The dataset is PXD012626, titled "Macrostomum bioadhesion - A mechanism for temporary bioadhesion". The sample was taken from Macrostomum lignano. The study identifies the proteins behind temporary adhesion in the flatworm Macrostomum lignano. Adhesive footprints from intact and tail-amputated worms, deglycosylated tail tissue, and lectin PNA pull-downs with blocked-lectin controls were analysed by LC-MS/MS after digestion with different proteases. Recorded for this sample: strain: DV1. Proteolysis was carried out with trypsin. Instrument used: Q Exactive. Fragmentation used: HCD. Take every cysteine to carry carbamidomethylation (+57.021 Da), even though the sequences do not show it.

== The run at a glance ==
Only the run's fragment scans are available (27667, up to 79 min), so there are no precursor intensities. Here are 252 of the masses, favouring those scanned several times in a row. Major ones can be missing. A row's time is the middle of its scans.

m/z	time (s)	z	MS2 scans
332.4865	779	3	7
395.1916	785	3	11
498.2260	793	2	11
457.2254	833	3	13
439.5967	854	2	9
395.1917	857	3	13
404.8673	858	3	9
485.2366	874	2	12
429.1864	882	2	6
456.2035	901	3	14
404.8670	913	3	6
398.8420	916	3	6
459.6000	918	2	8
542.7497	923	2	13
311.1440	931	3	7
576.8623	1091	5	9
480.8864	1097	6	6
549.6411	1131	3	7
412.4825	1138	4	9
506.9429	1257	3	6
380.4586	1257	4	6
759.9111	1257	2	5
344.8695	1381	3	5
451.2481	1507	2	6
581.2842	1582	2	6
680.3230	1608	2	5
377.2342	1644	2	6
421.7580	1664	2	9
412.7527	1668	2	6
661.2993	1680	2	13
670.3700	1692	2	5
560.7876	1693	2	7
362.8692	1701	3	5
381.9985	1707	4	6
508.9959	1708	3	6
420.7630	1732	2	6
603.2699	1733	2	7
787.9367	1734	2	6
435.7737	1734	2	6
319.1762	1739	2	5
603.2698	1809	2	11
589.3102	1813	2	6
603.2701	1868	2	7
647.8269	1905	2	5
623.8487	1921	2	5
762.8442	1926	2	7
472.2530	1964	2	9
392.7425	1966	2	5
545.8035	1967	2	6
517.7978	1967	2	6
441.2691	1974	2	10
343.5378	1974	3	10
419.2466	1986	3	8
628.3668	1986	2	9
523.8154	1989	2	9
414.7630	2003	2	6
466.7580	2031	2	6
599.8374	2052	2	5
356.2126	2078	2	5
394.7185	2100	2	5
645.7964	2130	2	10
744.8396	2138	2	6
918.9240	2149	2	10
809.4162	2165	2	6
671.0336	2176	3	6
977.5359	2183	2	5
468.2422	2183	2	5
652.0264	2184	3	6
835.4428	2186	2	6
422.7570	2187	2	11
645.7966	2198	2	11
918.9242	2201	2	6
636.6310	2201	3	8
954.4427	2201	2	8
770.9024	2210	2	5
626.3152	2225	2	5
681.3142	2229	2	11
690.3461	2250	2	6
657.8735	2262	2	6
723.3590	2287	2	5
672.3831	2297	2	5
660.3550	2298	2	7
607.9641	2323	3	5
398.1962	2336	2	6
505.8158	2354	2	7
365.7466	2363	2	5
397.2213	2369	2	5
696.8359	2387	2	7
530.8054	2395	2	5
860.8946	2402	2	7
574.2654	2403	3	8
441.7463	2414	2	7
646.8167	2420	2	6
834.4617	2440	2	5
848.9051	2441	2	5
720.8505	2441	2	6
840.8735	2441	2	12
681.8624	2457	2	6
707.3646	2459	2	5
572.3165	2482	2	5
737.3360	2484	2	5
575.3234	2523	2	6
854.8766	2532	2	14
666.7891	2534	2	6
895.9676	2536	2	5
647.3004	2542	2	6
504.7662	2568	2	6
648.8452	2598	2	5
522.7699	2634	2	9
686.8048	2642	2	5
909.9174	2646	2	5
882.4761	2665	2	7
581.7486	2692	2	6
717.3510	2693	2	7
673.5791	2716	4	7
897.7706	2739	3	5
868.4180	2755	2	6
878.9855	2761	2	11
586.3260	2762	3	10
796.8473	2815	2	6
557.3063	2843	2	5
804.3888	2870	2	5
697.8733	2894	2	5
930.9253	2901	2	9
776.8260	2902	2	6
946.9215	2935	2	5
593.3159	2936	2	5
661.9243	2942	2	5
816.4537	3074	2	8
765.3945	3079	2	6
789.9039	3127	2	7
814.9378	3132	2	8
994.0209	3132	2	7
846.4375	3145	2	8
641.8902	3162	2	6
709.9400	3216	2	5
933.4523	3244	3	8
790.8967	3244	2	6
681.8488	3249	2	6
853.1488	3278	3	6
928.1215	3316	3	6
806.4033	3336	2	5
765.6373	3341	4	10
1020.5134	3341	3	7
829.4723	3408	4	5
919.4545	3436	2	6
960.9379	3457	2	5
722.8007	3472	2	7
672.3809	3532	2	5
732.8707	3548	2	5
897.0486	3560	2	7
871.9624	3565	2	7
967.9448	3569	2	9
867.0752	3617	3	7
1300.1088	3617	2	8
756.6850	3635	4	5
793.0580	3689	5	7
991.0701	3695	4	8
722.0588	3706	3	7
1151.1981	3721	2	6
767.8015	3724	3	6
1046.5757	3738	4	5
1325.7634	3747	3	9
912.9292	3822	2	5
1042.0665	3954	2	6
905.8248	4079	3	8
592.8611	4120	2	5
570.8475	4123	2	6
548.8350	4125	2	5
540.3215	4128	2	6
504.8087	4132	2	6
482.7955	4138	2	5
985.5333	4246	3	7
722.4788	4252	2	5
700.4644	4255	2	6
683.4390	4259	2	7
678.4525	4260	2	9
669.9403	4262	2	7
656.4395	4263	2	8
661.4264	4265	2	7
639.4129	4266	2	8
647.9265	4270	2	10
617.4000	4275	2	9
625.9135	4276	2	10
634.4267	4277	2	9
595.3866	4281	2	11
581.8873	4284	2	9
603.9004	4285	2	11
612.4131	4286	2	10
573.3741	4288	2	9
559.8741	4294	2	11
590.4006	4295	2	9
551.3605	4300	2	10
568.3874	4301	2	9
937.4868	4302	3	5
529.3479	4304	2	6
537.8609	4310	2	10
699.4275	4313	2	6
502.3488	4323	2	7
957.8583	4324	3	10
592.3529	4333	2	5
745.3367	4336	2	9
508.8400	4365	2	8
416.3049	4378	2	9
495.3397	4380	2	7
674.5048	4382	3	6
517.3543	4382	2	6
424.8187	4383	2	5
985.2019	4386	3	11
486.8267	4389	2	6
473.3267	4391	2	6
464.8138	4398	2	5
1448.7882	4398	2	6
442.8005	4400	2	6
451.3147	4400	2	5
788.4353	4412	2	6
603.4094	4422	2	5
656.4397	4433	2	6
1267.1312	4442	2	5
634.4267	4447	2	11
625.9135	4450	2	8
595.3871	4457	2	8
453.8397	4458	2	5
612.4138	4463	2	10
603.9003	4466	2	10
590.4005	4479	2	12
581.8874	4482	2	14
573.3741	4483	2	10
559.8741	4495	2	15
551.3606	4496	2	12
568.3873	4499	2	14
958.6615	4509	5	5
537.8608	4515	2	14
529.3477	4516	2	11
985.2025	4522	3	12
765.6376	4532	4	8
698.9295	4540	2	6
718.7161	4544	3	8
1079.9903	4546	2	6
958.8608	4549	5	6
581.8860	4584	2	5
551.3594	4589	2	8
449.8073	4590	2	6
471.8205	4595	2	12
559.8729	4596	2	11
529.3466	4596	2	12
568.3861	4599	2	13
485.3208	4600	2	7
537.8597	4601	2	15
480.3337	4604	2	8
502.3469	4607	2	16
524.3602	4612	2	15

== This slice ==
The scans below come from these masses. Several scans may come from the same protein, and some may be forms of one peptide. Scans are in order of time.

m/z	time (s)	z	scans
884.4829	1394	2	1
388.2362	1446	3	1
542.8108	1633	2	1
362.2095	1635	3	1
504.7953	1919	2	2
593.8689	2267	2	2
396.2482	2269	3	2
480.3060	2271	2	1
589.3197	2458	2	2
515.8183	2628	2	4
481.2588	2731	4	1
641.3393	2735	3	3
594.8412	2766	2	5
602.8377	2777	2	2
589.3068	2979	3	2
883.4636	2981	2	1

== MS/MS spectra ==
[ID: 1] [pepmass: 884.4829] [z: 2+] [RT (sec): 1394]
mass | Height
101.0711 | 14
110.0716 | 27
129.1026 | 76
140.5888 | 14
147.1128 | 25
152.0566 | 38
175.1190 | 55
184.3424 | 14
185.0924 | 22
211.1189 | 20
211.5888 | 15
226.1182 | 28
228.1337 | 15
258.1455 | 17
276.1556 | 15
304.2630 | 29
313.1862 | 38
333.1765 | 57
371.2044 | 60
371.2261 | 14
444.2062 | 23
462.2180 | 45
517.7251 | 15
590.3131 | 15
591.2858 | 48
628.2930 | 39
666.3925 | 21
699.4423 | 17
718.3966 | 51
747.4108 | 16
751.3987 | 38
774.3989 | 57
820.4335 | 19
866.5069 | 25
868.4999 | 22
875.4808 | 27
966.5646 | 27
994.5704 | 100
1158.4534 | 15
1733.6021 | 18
What each peak is: 147.1128: y1 +K; 276.1556: y2 +E; 333.1765: y3 +G; 462.2180: y4 +E; 590.3131: y5 +K; 774.3989: y7 +PS; 371.2044: b3 +(ac)-TAR; 666.3925: b6 +PVV; 866.5069: b8 +TV; 994.5704: b9 +Q; 718.3966: b13 2+; 129.1026: y1-H2O; 258.1455: y2-H2O; 444.2062: y4-H2O; 875.4808: precursor-H2O 2+; 185.0924: PS internal; 226.1182: QP internal; 228.1337: VQ internal; 313.1862: PSK internal; 628.2930: PSKEGE internal; 101.0711: Q immonium
Top candidate: (ac)-TARPVVTVQPSKEGEK [0.99]
Protein: Large ribosomal subunit protein uL4 C-terminal domain-containing protein (BOX15_Mlig026115g3, A0A267FS98)

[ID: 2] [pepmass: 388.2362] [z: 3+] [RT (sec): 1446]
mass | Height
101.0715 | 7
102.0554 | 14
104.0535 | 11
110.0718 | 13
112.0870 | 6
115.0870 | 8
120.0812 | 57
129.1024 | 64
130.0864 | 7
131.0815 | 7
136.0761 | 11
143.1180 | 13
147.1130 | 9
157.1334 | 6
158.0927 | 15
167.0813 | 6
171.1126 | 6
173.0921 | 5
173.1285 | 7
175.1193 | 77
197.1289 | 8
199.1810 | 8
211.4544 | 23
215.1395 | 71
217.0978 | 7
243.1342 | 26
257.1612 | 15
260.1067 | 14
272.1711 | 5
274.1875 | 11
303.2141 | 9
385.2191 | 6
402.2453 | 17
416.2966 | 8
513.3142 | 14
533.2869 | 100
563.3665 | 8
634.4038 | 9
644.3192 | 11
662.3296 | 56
What each peak is: 175.1193: y1 +R; 303.2141: y2 +K; 416.2966: y3 +L; 563.3665: y4 +F; 634.4038: y5 +A; 158.0927: y1-NH3; 102.0554: E immonium; 112.0870: R-NH3 immonium; 120.0812: F immonium
Top candidate: TKEAVAFLKR [0.99]
Protein: Large ribosomal subunit protein uL4 C-terminal domain-containing protein (BOX15_Mlig026115g3, A0A267FS98)

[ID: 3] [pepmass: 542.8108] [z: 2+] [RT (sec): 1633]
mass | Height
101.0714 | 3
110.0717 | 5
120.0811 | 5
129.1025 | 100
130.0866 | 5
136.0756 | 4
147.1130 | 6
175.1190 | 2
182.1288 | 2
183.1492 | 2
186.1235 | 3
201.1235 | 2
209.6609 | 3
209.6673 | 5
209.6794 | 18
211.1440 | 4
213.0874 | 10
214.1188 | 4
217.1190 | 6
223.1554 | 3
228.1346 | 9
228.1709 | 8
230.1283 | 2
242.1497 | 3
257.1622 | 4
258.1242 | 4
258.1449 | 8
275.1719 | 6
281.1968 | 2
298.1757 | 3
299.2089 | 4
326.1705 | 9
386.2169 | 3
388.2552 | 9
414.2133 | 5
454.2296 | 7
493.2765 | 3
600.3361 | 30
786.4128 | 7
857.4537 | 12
What each peak is: 147.1130: y1 +K; 275.1719: y2 +Q; 388.2552: y3 +I; 600.3361: y5 +PD; 786.4128: y6 +W; 857.4537: y7 +A; 493.2765: y8 2+ +K; 228.1709: b2 +VK; 299.2089: b3 +A; 129.1025: y1-H2O; 130.0866: y1-NH3; 257.1622: y2-H2O; 258.1449: y2-NH3; 211.1440: b2-NH3; 281.1968: b3-H2O; 326.1705: PDI internal; 386.2169: KAW internal; 454.2296: PDIQ internal; 101.0714: Q immonium
Top candidate: VKAWPDIQK [0.99]
Protein: Large ribosomal subunit protein uL4 C-terminal domain-containing protein (BOX15_Mlig026115g3, A0A267FS98)

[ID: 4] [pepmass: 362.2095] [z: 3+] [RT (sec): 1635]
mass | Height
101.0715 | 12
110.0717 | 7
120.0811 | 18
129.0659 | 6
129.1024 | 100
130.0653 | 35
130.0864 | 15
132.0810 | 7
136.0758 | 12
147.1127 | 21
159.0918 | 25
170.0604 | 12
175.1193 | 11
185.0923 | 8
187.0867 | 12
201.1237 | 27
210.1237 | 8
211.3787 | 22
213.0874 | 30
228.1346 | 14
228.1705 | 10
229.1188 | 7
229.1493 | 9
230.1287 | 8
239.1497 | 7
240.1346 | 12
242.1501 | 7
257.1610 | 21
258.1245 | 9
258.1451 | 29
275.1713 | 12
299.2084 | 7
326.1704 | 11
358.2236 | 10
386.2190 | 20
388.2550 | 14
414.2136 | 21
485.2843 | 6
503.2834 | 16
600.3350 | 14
Same neutral mass as scan 3, in a different charge state and at about the same time. Recurring here: that scan's b2, b3, y1, y2, y3 and y5.
What each peak is: 147.1127: y1 +K; 275.1713: y2 +Q; 388.2550: y3 +I; 503.2834: y4 +D; 600.3350: y5 +P; 228.1705: b2 +VK; 299.2084: b3 +A; 485.2843: b4 +W; 129.1024: y1-H2O; 130.0864: y1-NH3; 257.1610: y2-H2O; 258.1451: y2-NH3; 326.1704: PDI internal; 386.2190: KAW internal; 101.0715: Q immonium; 159.0918: W immonium
Top candidate: VKAWPDIQK [0.99]
Protein: Large ribosomal subunit protein uL4 C-terminal domain-containing protein (BOX15_Mlig026115g3, A0A267FS98)

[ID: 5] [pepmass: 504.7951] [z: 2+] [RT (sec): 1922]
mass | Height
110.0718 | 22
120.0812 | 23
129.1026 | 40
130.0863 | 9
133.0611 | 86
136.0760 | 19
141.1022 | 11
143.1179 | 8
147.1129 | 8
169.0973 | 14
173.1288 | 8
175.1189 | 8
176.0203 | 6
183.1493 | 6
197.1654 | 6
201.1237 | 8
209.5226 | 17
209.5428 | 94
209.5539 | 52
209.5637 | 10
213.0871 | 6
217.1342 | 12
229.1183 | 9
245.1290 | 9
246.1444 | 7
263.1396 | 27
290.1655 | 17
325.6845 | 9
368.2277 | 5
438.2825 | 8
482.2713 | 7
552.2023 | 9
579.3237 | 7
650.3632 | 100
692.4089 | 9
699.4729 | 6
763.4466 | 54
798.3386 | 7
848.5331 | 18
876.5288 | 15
What each peak is: 133.0611: y1 +N; 246.1444: y2 +L; 169.0973: b2 +AP; 438.2825: b4 +IR; 650.3632: b6 +PD; 325.6845: b6 2+; 763.4466: b7 +I; 876.5288: b8 +L; 229.1183: y2-NH3; 141.1022: a2; 848.5331: a8; 482.2713: IRPD internal; 579.3237: PIRPD internal; 692.4089: PIRPDI internal
Top candidate: APIRPDILN [0.99]
Protein: Large ribosomal subunit protein uL4 C-terminal domain-containing protein (BOX15_Mlig026115g3, A0A267FS98)

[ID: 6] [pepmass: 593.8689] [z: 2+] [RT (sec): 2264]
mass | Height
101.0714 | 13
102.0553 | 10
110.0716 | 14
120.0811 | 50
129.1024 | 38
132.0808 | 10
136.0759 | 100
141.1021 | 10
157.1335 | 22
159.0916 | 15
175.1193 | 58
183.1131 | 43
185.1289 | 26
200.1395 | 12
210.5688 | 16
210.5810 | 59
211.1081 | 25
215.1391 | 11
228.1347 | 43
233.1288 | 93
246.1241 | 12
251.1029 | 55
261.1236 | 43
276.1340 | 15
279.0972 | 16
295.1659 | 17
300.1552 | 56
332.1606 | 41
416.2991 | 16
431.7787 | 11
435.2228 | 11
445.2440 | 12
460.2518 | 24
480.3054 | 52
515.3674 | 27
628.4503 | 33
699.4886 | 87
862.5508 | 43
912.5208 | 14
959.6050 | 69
What each peak is: 175.1193: y1 +R; 416.2991: y3 +LK; 515.3674: y4 +V; 628.4503: y5 +L; 699.4886: y6 +A; 862.5508: y7 +Y; 431.7787: y7 2+; 959.6050: y8 +P; 480.3054: y8 2+; 228.1347: b2 +LN; 211.1081: b2-NH3; 200.1395: a2; 157.1335: AL-CO internal; 185.1289: AL internal; 233.1288: PY-CO internal; 261.1236: PY internal; 332.1606: PYA internal; 445.2440: PYAL internal; 136.0759: Y immonium
Top candidate: LNPYALVLKR [0.99]
Protein: Large ribosomal subunit protein uL4 C-terminal domain-containing protein (BOX15_Mlig026115g3, A0A267FS98)

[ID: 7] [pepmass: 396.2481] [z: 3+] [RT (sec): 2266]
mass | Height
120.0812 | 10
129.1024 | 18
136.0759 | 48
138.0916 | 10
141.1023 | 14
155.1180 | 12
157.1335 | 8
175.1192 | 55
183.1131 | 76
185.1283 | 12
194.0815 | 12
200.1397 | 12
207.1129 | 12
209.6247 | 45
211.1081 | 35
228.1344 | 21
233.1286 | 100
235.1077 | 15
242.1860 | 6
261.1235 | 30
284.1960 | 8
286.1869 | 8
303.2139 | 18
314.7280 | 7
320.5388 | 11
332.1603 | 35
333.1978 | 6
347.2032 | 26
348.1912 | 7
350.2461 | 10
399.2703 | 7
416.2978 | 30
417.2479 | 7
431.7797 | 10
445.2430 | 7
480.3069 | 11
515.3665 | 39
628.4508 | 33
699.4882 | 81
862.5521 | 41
Same neutral mass as scan 6, in a different charge state and at about the same time. Recurring here: scan 6's y1, y3, y4, y5, y6, y7, y7 2+ and y8 2+.
What each peak is: 175.1192: y1 +R; 303.2139: y2 +K; 416.2978: y3 +L; 515.3665: y4 +V; 628.4508: y5 +L; 314.7280: y5 2+; 699.4882: y6 +A; 350.2461: y6 2+; 862.5521: y7 +Y; 431.7797: y7 2+; 480.3069: y8 2+ +P; 320.5388: y8 3+; 228.1344: b2 +LN; 286.1869: y2-NH3; 399.2703: y3-NH3; 211.1081: b2-NH3; 200.1397: a2; 157.1335: AL-CO internal; 185.1283: AL internal; 207.1129: YA-CO internal; 233.1286: PY-CO internal; 235.1077: YA internal; 242.1860: LK internal; 261.1235: PY internal; 284.1960: ALV internal; 332.1603: PYA internal; 348.1912: YAL internal; 445.2430: PYAL internal; 136.0759: Y immonium
Top candidate: LNPYALVLKR [0.99]
Protein: Large ribosomal subunit protein uL4 C-terminal domain-containing protein (BOX15_Mlig026115g3, A0A267FS98)

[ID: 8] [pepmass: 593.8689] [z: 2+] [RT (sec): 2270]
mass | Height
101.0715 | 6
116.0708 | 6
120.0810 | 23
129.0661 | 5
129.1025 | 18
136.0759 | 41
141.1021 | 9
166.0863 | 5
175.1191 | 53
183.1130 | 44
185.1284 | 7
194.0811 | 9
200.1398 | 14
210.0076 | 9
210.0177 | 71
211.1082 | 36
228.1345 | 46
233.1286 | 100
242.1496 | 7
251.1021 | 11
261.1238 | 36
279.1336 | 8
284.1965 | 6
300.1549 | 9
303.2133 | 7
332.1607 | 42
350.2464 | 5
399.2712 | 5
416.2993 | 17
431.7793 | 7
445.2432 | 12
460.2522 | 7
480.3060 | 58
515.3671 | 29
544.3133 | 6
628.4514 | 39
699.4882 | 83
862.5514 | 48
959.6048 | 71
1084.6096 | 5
The same precursor as scan 6 and at about the same time. Recurring here: that scan's y3, y4, y5, y6, y7, y7 2+, y8 and y8 2+.
What each peak is: 175.1191: y1 +R; 303.2133: y2 +K; 416.2993: y3 +L; 515.3671: y4 +V; 628.4514: y5 +L; 699.4882: y6 +A; 350.2464: y6 2+; 862.5514: y7 +Y; 431.7793: y7 2+; 959.6048: y8 +P; 480.3060: y8 2+; 228.1345: b2 +LN; 399.2712: y3-NH3; 211.1082: b2-NH3; 200.1398: a2; 185.1284: AL internal; 233.1286: PY-CO internal; 261.1238: PY internal; 284.1965: ALV internal; 332.1607: PYA internal; 445.2432: PYAL internal; 544.3133: PYALV internal; 136.0759: Y immonium
Top candidate: LNPYALVLKR [0.99]
Protein: Large ribosomal subunit protein uL4 C-terminal domain-containing protein (BOX15_Mlig026115g3, A0A267FS98)

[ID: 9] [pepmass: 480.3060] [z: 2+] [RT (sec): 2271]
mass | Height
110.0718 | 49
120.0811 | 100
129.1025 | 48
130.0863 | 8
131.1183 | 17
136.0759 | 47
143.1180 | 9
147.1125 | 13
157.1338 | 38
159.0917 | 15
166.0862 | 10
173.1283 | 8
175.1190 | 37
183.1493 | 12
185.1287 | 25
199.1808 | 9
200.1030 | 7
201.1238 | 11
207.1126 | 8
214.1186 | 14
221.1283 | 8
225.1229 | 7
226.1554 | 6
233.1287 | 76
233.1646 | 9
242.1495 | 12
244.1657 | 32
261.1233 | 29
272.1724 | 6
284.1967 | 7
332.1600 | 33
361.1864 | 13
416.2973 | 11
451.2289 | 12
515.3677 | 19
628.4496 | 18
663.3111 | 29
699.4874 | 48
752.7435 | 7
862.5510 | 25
Against scan 7, the neutral mass is about 227.13 Da lighter. The peaks in common include that scan's y1, y3, y4, y5, y6 and y7.
What each peak is: 175.1190: y1 +R; 416.2973: y3 +LK; 515.3677: y4 +V; 628.4496: y5 +L; 699.4874: y6 +A; 862.5510: y7 +Y; 261.1233: b2 +PY; 332.1600: b3 +A; 233.1287: a2; 284.1967: ALV internal; 136.0759: Y immonium
Top candidate: PYALVLKR [0.99]
Protein: Large ribosomal subunit protein uL4 C-terminal domain-containing protein (BOX15_Mlig026115g3, A0A267FS98)

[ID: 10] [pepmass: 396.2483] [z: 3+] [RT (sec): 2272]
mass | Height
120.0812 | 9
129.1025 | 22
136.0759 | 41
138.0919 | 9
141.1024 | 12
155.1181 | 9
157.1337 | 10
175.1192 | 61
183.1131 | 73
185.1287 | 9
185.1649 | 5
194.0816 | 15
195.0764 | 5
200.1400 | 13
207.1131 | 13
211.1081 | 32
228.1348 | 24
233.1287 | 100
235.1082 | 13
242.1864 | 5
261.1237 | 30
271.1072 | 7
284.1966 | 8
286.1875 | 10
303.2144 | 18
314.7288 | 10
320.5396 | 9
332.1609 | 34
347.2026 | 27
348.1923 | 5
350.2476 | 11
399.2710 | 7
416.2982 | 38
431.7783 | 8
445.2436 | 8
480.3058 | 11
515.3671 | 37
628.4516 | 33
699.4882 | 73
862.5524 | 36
Same neutral mass as scan 6, in a different charge state and at about the same time. Recurring here: scan 6's y1, y3, y4, y5, y6, y7, y7 2+ and y8 2+.
What each peak is: 175.1192: y1 +R; 303.2144: y2 +K; 416.2982: y3 +L; 515.3671: y4 +V; 628.4516: y5 +L; 314.7288: y5 2+; 699.4882: y6 +A; 350.2476: y6 2+; 862.5524: y7 +Y; 431.7783: y7 2+; 480.3058: y8 2+ +P; 320.5396: y8 3+; 228.1348: b2 +LN; 286.1875: y2-NH3; 399.2710: y3-NH3; 211.1081: b2-NH3; 200.1400: a2; 157.1337: AL-CO internal; 185.1287: AL internal; 207.1131: YA-CO internal; 233.1287: PY-CO internal; 235.1082: YA internal; 242.1864: LK internal; 261.1237: PY internal; 284.1966: ALV internal; 332.1609: PYA internal; 348.1923: YAL internal; 445.2436: PYAL internal; 136.0759: Y immonium
Top candidate: LNPYALVLKR [0.99]
Protein: Large ribosomal subunit protein uL4 C-terminal domain-containing protein (BOX15_Mlig026115g3, A0A267FS98)

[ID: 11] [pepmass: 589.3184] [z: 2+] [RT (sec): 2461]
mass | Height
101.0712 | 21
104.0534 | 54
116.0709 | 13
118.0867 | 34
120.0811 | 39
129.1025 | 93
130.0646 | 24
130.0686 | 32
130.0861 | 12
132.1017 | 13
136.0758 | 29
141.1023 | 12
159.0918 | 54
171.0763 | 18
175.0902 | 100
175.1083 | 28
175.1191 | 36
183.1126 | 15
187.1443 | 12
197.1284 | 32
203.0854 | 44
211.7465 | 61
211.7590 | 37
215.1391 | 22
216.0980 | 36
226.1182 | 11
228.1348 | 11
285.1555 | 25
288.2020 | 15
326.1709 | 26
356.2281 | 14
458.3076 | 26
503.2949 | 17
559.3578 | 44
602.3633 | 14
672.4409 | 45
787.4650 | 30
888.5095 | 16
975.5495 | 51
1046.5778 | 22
What each peak is: 175.1191: y1 +R; 288.2020: y2 +L; 458.3076: y4 +GI; 559.3578: y5 +T; 672.4409: y6 +L; 787.4650: y7 +D; 888.5095: y8 +T; 975.5495: y9 +S; 1046.5778: y10 +A; 203.0854: b2 +MA; 175.0902: a2; 104.0534: M immonium
Top candidate: MASTDLTGILR [0.99]
Protein: a variant or close relative of Large ribosomal subunit protein uL4 C-terminal domain-containing protein (BOX15_Mlig026115g3, A0A267FS98)

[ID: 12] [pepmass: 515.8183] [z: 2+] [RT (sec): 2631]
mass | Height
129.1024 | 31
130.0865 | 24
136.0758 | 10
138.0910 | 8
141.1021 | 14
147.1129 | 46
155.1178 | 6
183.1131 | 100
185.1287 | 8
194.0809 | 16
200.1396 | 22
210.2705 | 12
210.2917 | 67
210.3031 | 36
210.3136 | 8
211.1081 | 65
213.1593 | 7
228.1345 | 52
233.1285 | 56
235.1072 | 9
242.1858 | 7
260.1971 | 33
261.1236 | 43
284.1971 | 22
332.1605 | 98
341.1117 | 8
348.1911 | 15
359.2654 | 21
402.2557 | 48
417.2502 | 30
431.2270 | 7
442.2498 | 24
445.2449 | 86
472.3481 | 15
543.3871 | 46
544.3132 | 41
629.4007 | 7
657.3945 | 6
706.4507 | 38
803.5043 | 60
Against scan 7, the neutral mass is about 156.10 Da lighter. Recurring here: scan 7's b2. Moved by the same mass: scan 7's y2 to 147.1129 (y1 here), y3 to 260.1971 (y2 here), y4 to 359.2654 (y3 here), y5 to 472.3481 (y4 here), y6 to 543.3871 (y5 here).
What each peak is: 147.1129: y1 +K; 260.1971: y2 +L; 359.2654: y3 +V; 472.3481: y4 +L; 543.3871: y5 +A; 706.4507: y6 +Y; 803.5043: y7 +P; 402.2557: y7 2+; 228.1345: b2 +LN; 129.1024: y1-H2O; 130.0865: y1-NH3; 242.1858: y2-H2O; 211.1081: b2-NH3; 200.1396: a2; 284.1971: ALV internal; 332.1605: PYA internal; 348.1911: YAL internal; 445.2449: PYAL internal; 544.3132: PYALV internal; 657.3945: PYALVL internal; 136.0758: Y immonium
Top candidate: LNPYALVLK [0.99]
Protein: Large ribosomal subunit protein uL4 C-terminal domain-containing protein (BOX15_Mlig026115g3, A0A267FS98)

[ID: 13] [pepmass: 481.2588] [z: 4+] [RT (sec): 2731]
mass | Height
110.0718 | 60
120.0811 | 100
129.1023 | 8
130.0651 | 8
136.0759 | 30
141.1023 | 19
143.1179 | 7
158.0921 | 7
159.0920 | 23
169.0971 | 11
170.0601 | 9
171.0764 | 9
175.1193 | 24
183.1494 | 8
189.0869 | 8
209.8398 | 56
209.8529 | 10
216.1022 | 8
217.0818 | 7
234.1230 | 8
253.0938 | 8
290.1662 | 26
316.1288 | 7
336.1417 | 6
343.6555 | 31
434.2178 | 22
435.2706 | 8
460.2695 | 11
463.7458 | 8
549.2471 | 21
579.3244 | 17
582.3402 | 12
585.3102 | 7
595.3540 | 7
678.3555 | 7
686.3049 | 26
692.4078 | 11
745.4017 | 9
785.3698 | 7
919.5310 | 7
What each peak is: 175.1193: y1 +R; 434.2178: y3 +QM; 549.2471: y4 +D; 686.3049: y5 +H; 343.6555: y5 2+; 785.3698: y6 +V; 585.3102: y14 3+; 169.0971: b2 +AP; 158.0921: y1-NH3; 141.1023: a2; 253.0938: HD internal; 579.3244: PIRPD internal; 692.4078: PIRPDI internal; 110.0718: H immonium; 120.0811: F immonium
Top candidate: APIRPDILNFVHDQMR [0.90]
Protein: Large ribosomal subunit protein uL4 C-terminal domain-containing protein (BOX15_Mlig026115g3, A0A267FS98)

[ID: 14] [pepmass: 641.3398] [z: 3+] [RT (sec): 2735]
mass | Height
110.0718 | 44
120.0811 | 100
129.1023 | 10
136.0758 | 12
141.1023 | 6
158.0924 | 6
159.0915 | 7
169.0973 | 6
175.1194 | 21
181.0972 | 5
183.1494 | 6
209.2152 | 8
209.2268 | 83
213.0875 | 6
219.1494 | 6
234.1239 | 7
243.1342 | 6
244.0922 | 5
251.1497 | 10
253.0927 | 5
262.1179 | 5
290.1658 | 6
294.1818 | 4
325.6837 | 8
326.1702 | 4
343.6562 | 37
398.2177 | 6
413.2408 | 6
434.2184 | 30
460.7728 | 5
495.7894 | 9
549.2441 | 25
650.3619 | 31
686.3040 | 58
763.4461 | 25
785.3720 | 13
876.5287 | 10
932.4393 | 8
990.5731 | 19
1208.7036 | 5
The same neutral mass as scan 13, in a different charge state and at about the same time. Recurring here: scan 13's b2, y1, y3, y4, y5, y5 2+ and y6.
What each peak is: 175.1194: y1 +R; 434.2184: y3 +QM; 549.2441: y4 +D; 686.3040: y5 +H; 343.6562: y5 2+; 785.3720: y6 +V; 932.4393: y7 +F; 169.0973: b2 +AP; 650.3619: b6; 325.6837: b6 2+; 763.4461: b7 +I; 876.5287: b8 +L; 990.5731: b9 +N; 495.7894: b9 2+; 158.0924: y1-NH3; 141.1023: a2; 213.0875: PD internal; 234.1239: NF-CO internal; 244.0922: DQ internal; 253.0927: HD internal; 262.1179: NF internal; 326.1702: PDI internal; 110.0718: H immonium; 120.0811: F immonium
Top candidate: APIRPDILNFVHDQMR [0.99]
Protein: Large ribosomal subunit protein uL4 C-terminal domain-containing protein (BOX15_Mlig026115g3, A0A267FS98)

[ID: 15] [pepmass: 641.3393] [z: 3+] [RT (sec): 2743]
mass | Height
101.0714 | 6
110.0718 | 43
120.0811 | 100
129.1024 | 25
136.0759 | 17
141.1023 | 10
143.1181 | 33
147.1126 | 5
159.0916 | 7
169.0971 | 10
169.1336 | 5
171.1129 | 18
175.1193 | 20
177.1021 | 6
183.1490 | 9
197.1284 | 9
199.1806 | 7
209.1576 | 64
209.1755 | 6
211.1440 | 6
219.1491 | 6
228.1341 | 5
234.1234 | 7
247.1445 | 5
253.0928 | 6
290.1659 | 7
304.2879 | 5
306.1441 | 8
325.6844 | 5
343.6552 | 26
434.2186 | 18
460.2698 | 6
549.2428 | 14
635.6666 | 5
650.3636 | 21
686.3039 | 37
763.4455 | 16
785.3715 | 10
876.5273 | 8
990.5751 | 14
Same precursor as scan 14 and at about the same time. Shared peaks include scan 14's b8, b9, y1, y3, y4, y5, y5 2+ and y6.
What each peak is: 175.1193: y1 +R; 434.2186: y3 +QM; 549.2428: y4 +D; 686.3039: y5 +H; 343.6552: y5 2+; 785.3715: y6 +V; 169.0971: b2 +AP; 650.3636: b6; 325.6844: b6 2+; 763.4455: b7 +I; 876.5273: b8 +L; 990.5751: b9 +N; 141.1023: a2; 635.6666: precursor-NH3 3+; 183.1490: PI-CO internal; 211.1440: PI internal; 219.1491: FV-CO internal; 228.1341: LN internal; 247.1445: FV internal; 253.0928: HD internal; 101.0714: Q immonium; 110.0718: H immonium; 120.0811: F immonium
Top candidate: APIRPDILNFVHDQMR [0.99]
Protein: Large ribosomal subunit protein uL4 C-terminal domain-containing protein (BOX15_Mlig026115g3, A0A267FS98)

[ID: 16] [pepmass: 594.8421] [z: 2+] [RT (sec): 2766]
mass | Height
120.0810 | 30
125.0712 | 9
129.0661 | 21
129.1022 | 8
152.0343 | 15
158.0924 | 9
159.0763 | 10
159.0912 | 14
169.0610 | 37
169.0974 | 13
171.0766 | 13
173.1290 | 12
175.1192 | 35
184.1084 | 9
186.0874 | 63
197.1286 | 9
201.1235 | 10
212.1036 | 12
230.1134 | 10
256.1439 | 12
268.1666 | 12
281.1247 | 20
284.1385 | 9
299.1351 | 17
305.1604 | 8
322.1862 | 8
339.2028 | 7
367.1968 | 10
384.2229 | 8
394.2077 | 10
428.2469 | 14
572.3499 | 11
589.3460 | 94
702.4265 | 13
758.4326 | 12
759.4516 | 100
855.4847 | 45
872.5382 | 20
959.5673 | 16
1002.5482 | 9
What each peak is: 175.1192: y1 +R; 322.1862: y2 +F; 589.3460: y5 +PAV; 702.4265: y6 +L; 759.4516: y7 +G; 872.5382: y8 +L; 959.5673: y9 +S; 129.0661: b2 +AG; 230.1134: b3 +T; 158.0924: y1-NH3; 305.1604: y2-NH3; 212.1036: b3-H2O; 299.1351: b4-H2O; 159.0763: GT internal; 169.0974: PA internal; 173.1290: SL-CO internal; 201.1235: SL internal; 268.1666: GLP internal; 339.2028: GLPA internal; 120.0810: F immonium
Top candidate: AGTSLGLPAVFR [0.99]
Protein: Large ribosomal subunit protein uL4 C-terminal domain-containing protein (BOX15_Mlig026115g3, A0A267FS98)

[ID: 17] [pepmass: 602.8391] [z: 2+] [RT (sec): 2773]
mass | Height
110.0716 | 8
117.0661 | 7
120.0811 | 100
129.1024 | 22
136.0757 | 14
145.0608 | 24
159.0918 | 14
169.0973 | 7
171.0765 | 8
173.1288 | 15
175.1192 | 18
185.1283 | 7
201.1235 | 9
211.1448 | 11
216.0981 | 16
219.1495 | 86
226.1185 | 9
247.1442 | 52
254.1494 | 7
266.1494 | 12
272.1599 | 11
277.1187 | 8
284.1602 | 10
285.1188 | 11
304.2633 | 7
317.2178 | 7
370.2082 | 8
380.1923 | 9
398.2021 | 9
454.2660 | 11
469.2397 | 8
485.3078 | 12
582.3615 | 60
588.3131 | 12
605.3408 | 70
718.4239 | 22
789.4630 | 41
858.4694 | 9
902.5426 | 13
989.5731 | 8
What each peak is: 175.1192: y1 +R; 605.3408: y5; 718.4239: y6 +L; 789.4630: y7 +A; 902.5426: y8 +L; 989.5731: y9 +S; 145.0608: b2 +SG; 216.0981: b3 +A; 588.3131: y5-NH3; 285.1188: b4-H2O; 398.2021: b5-H2O; 469.2397: b6-H2O; 117.0661: a2; 173.1288: SL-CO internal; 185.1283: LA internal; 201.1235: SL internal; 211.1448: LP internal; 219.1495: VF-CO internal; 247.1442: VF internal; 254.1494: ASL-H2O internal; 266.1494: PSV-H2O internal; 272.1599: ASL internal; 284.1602: PSV internal; 120.0811: F immonium
Top candidate: SGASLALPSVFR [0.99]
Protein: a variant or close relative of Large ribosomal subunit protein uL4 C-terminal domain-containing protein (BOX15_Mlig026115g3, A0A267FS98)

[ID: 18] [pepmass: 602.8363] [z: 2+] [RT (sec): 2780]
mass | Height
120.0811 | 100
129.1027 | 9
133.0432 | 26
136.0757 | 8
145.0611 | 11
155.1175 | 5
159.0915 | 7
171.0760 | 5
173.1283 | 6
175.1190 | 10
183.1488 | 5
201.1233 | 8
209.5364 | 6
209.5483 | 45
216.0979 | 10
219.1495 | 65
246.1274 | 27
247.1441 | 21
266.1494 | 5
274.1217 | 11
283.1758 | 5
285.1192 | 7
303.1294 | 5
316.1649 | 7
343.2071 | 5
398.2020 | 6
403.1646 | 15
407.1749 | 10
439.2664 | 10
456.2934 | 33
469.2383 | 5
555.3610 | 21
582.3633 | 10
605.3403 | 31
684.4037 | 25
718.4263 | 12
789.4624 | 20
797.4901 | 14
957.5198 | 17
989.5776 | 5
The same precursor as scan 17 and at about the same time. The peaks in common include scan 17's b2, b3, y1, y5, y6, y7 and y9.
What each peak is: 175.1190: y1 +R; 605.3403: y5; 718.4263: y6 +L; 789.4624: y7 +A; 989.5776: y9 +SL; 145.0611: b2 +SG; 216.0979: b3 +A; 303.1294: b4 +S; 285.1192: b4-H2O; 398.2020: b5-H2O; 469.2383: b6-H2O; 120.0811: F immonium
Top candidate: SGASLALPSVFR [0.99]
Protein: a variant or close relative of Large ribosomal subunit protein uL4 C-terminal domain-containing protein (BOX15_Mlig026115g3, A0A267FS98)

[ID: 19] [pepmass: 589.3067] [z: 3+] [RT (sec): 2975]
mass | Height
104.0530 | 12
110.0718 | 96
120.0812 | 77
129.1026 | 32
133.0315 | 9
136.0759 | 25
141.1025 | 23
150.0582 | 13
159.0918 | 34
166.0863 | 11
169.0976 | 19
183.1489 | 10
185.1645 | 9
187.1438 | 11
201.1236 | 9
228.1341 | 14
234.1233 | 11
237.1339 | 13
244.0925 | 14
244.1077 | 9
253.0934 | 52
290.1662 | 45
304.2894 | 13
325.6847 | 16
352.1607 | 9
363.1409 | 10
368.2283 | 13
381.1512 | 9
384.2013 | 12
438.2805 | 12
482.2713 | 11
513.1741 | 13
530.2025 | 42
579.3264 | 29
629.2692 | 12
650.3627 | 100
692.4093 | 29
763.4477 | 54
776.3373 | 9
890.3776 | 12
Against scan 15, the neutral mass is about 156.10 Da lighter. Shared peaks include that scan's b2, b6, b6 2+ and b7. Shifted by that mass: scan 15's y5 to 530.2025 (y4 here), y6 to 629.2692 (y5 here).
What each peak is: 150.0582: y1 +M; 530.2025: y4 +HDQ; 629.2692: y5 +V; 776.3373: y6 +F; 890.3776: y7 +N; 169.0976: b2 +AP; 438.2805: b4 +IR; 650.3627: b6 +PD; 325.6847: b6 2+; 763.4477: b7 +I; 513.1741: y4-NH3; 141.1025: a2; 228.1341: LN internal; 237.1339: VH internal; 244.0925: DQ internal; 253.0934: HD internal; 352.1607: VHD internal; 381.1512: HDQ internal; 384.2013: FVH internal; 482.2713: IRPD internal; 579.3264: PIRPD internal; 692.4093: PIRPDI internal; 104.0530: M immonium; 110.0718: H immonium; 120.0812: F immonium
Top candidate: APIRPDILNFVHDQM [0.99]
Protein: Large ribosomal subunit protein uL4 C-terminal domain-containing protein (BOX15_Mlig026115g3, A0A267FS98)

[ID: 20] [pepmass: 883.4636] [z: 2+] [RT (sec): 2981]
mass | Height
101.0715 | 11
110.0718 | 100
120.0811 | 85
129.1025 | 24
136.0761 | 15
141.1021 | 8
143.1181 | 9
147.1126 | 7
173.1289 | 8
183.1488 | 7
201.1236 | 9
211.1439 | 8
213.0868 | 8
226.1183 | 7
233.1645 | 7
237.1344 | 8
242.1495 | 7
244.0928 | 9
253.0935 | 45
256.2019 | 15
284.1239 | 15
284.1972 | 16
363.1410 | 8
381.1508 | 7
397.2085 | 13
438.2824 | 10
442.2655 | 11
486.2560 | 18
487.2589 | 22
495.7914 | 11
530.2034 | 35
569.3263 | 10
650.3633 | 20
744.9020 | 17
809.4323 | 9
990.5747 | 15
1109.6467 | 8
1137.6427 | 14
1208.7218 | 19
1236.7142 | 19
The same neutral mass as scan 19, at another charge and at about the same time. Recurring here: scan 19's b4, b6 and y4.
What each peak is: 530.2034: y4; 438.2824: b4; 650.3633: b6 +PD; 990.5747: b9 +ILN; 495.7914: b9 2+; 1137.6427: b10 +F; 569.3263: b10 2+; 1236.7142: b11 +V; 744.9020: b13 2+ +HD; 141.1021: a2; 1109.6467: a10; 1208.7218: a11; 183.1488: PI-CO internal; 211.1439: PI internal; 213.0868: PD internal; 237.1344: VH internal; 244.0928: DQ internal; 253.0935: HD internal; 381.1508: HDQ internal; 101.0715: Q immonium; 110.0718: H immonium; 120.0811: F immonium
Top candidate: APIRPDILNFVHDQM [0.60]
Protein: Large ribosomal subunit protein uL4 C-terminal domain-containing protein (BOX15_Mlig026115g3, A0A267FS98), if the peptide is right

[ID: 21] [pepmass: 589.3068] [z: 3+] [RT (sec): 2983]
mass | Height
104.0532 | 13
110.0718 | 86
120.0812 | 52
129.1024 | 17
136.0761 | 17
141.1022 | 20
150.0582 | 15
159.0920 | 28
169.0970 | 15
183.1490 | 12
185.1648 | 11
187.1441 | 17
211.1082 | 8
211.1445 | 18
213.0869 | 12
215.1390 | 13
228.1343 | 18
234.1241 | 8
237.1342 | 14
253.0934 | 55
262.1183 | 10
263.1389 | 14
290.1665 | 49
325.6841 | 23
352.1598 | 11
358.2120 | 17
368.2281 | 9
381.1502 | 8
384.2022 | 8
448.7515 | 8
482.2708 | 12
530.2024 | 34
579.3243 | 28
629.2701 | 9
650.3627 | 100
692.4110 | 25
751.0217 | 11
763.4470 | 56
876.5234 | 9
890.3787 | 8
The same precursor as scan 19 and at about the same time. Shared peaks include that scan's b2, b6, b6 2+, b7, y1, y4, y5 and y7.
What each peak is: 150.0582: y1 +M; 530.2024: y4 +HDQ; 629.2701: y5 +V; 890.3787: y7 +NF; 169.0970: b2 +AP; 650.3627: b6; 325.6841: b6 2+; 763.4470: b7 +I; 876.5234: b8 +L; 141.1022: a2; 183.1490: PI-CO internal; 211.1445: PI internal; 213.0869: PD internal; 228.1343: LN internal; 234.1241: NF-CO internal; 237.1342: VH internal; 253.0934: HD internal; 262.1183: NF internal; 352.1598: VHD internal; 381.1502: HDQ internal; 384.2022: FVH internal; 482.2708: IRPD internal; 579.3243: PIRPD internal; 692.4110: PIRPDI internal; 104.0532: M immonium; 110.0718: H immonium; 120.0812: F immonium
Top candidate: APIRPDILNFVHDQM [0.99]
Protein: Large ribosomal subunit protein uL4 C-terminal domain-containing protein (BOX15_Mlig026115g3, A0A267FS98)

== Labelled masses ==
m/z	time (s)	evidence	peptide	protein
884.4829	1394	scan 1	(ac)-TARPVVTVQPSKEGEK	Large ribosomal subunit protein uL4 C-terminal domain-containing protein (A0A267FS98)
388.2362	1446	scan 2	TKEAVAFLKR	Large ribosomal subunit protein uL4 C-terminal domain-containing protein (A0A267FS98)
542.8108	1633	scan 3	VKAWPDIQK	Large ribosomal subunit protein uL4 C-terminal domain-containing protein (A0A267FS98)
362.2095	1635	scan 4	VKAWPDIQK	Large ribosomal subunit protein uL4 C-terminal domain-containing protein (A0A267FS98)
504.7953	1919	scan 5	APIRPDILN	Large ribosomal subunit protein uL4 C-terminal domain-containing protein (A0A267FS98)
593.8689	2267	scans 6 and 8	LNPYALVLKR	Large ribosomal subunit protein uL4 C-terminal domain-containing protein (A0A267FS98)
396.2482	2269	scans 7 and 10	LNPYALVLKR	Large ribosomal subunit protein uL4 C-terminal domain-containing protein (A0A267FS98)
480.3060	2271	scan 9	PYALVLKR	Large ribosomal subunit protein uL4 C-terminal domain-containing protein (A0A267FS98)
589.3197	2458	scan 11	MASTDLTGILR	a variant or close relative of Large ribosomal subunit protein uL4 C-terminal domain-containing protein (A0A267FS98)
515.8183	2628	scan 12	LNPYALVLK	Large ribosomal subunit protein uL4 C-terminal domain-containing protein (A0A267FS98)
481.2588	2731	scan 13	APIRPDILNFVHDQMR	Large ribosomal subunit protein uL4 C-terminal domain-containing protein (A0A267FS98)
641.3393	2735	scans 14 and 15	APIRPDILNFVHDQMR	Large ribosomal subunit protein uL4 C-terminal domain-containing protein (A0A267FS98)
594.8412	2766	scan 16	AGTSLGLPAVFR	Large ribosomal subunit protein uL4 C-terminal domain-containing protein (A0A267FS98)
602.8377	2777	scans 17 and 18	SGASLALPSVFR	a variant or close relative of Large ribosomal subunit protein uL4 C-terminal domain-containing protein (A0A267FS98)
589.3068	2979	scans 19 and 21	APIRPDILNFVHDQM	Large ribosomal subunit protein uL4 C-terminal domain-containing protein (A0A267FS98)
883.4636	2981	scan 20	APIRPDILNFVHDQM (uncertain)	Large ribosomal subunit protein uL4 C-terminal domain-containing protein (A0A267FS98), if the peptide is right

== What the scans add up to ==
- Scans 1, 2, 3, 4, 5, 6, 7, 8, 9, 10, 11, 12, 13, 14, 15, 16, 17, 18, 19 and 21: 12 peptides of Large ribosomal subunit protein uL4 C-terminal domain-containing protein (BOX15_Mlig026115g3, A0A267FS98) or of its close relatives. Scan 20 may belong here too.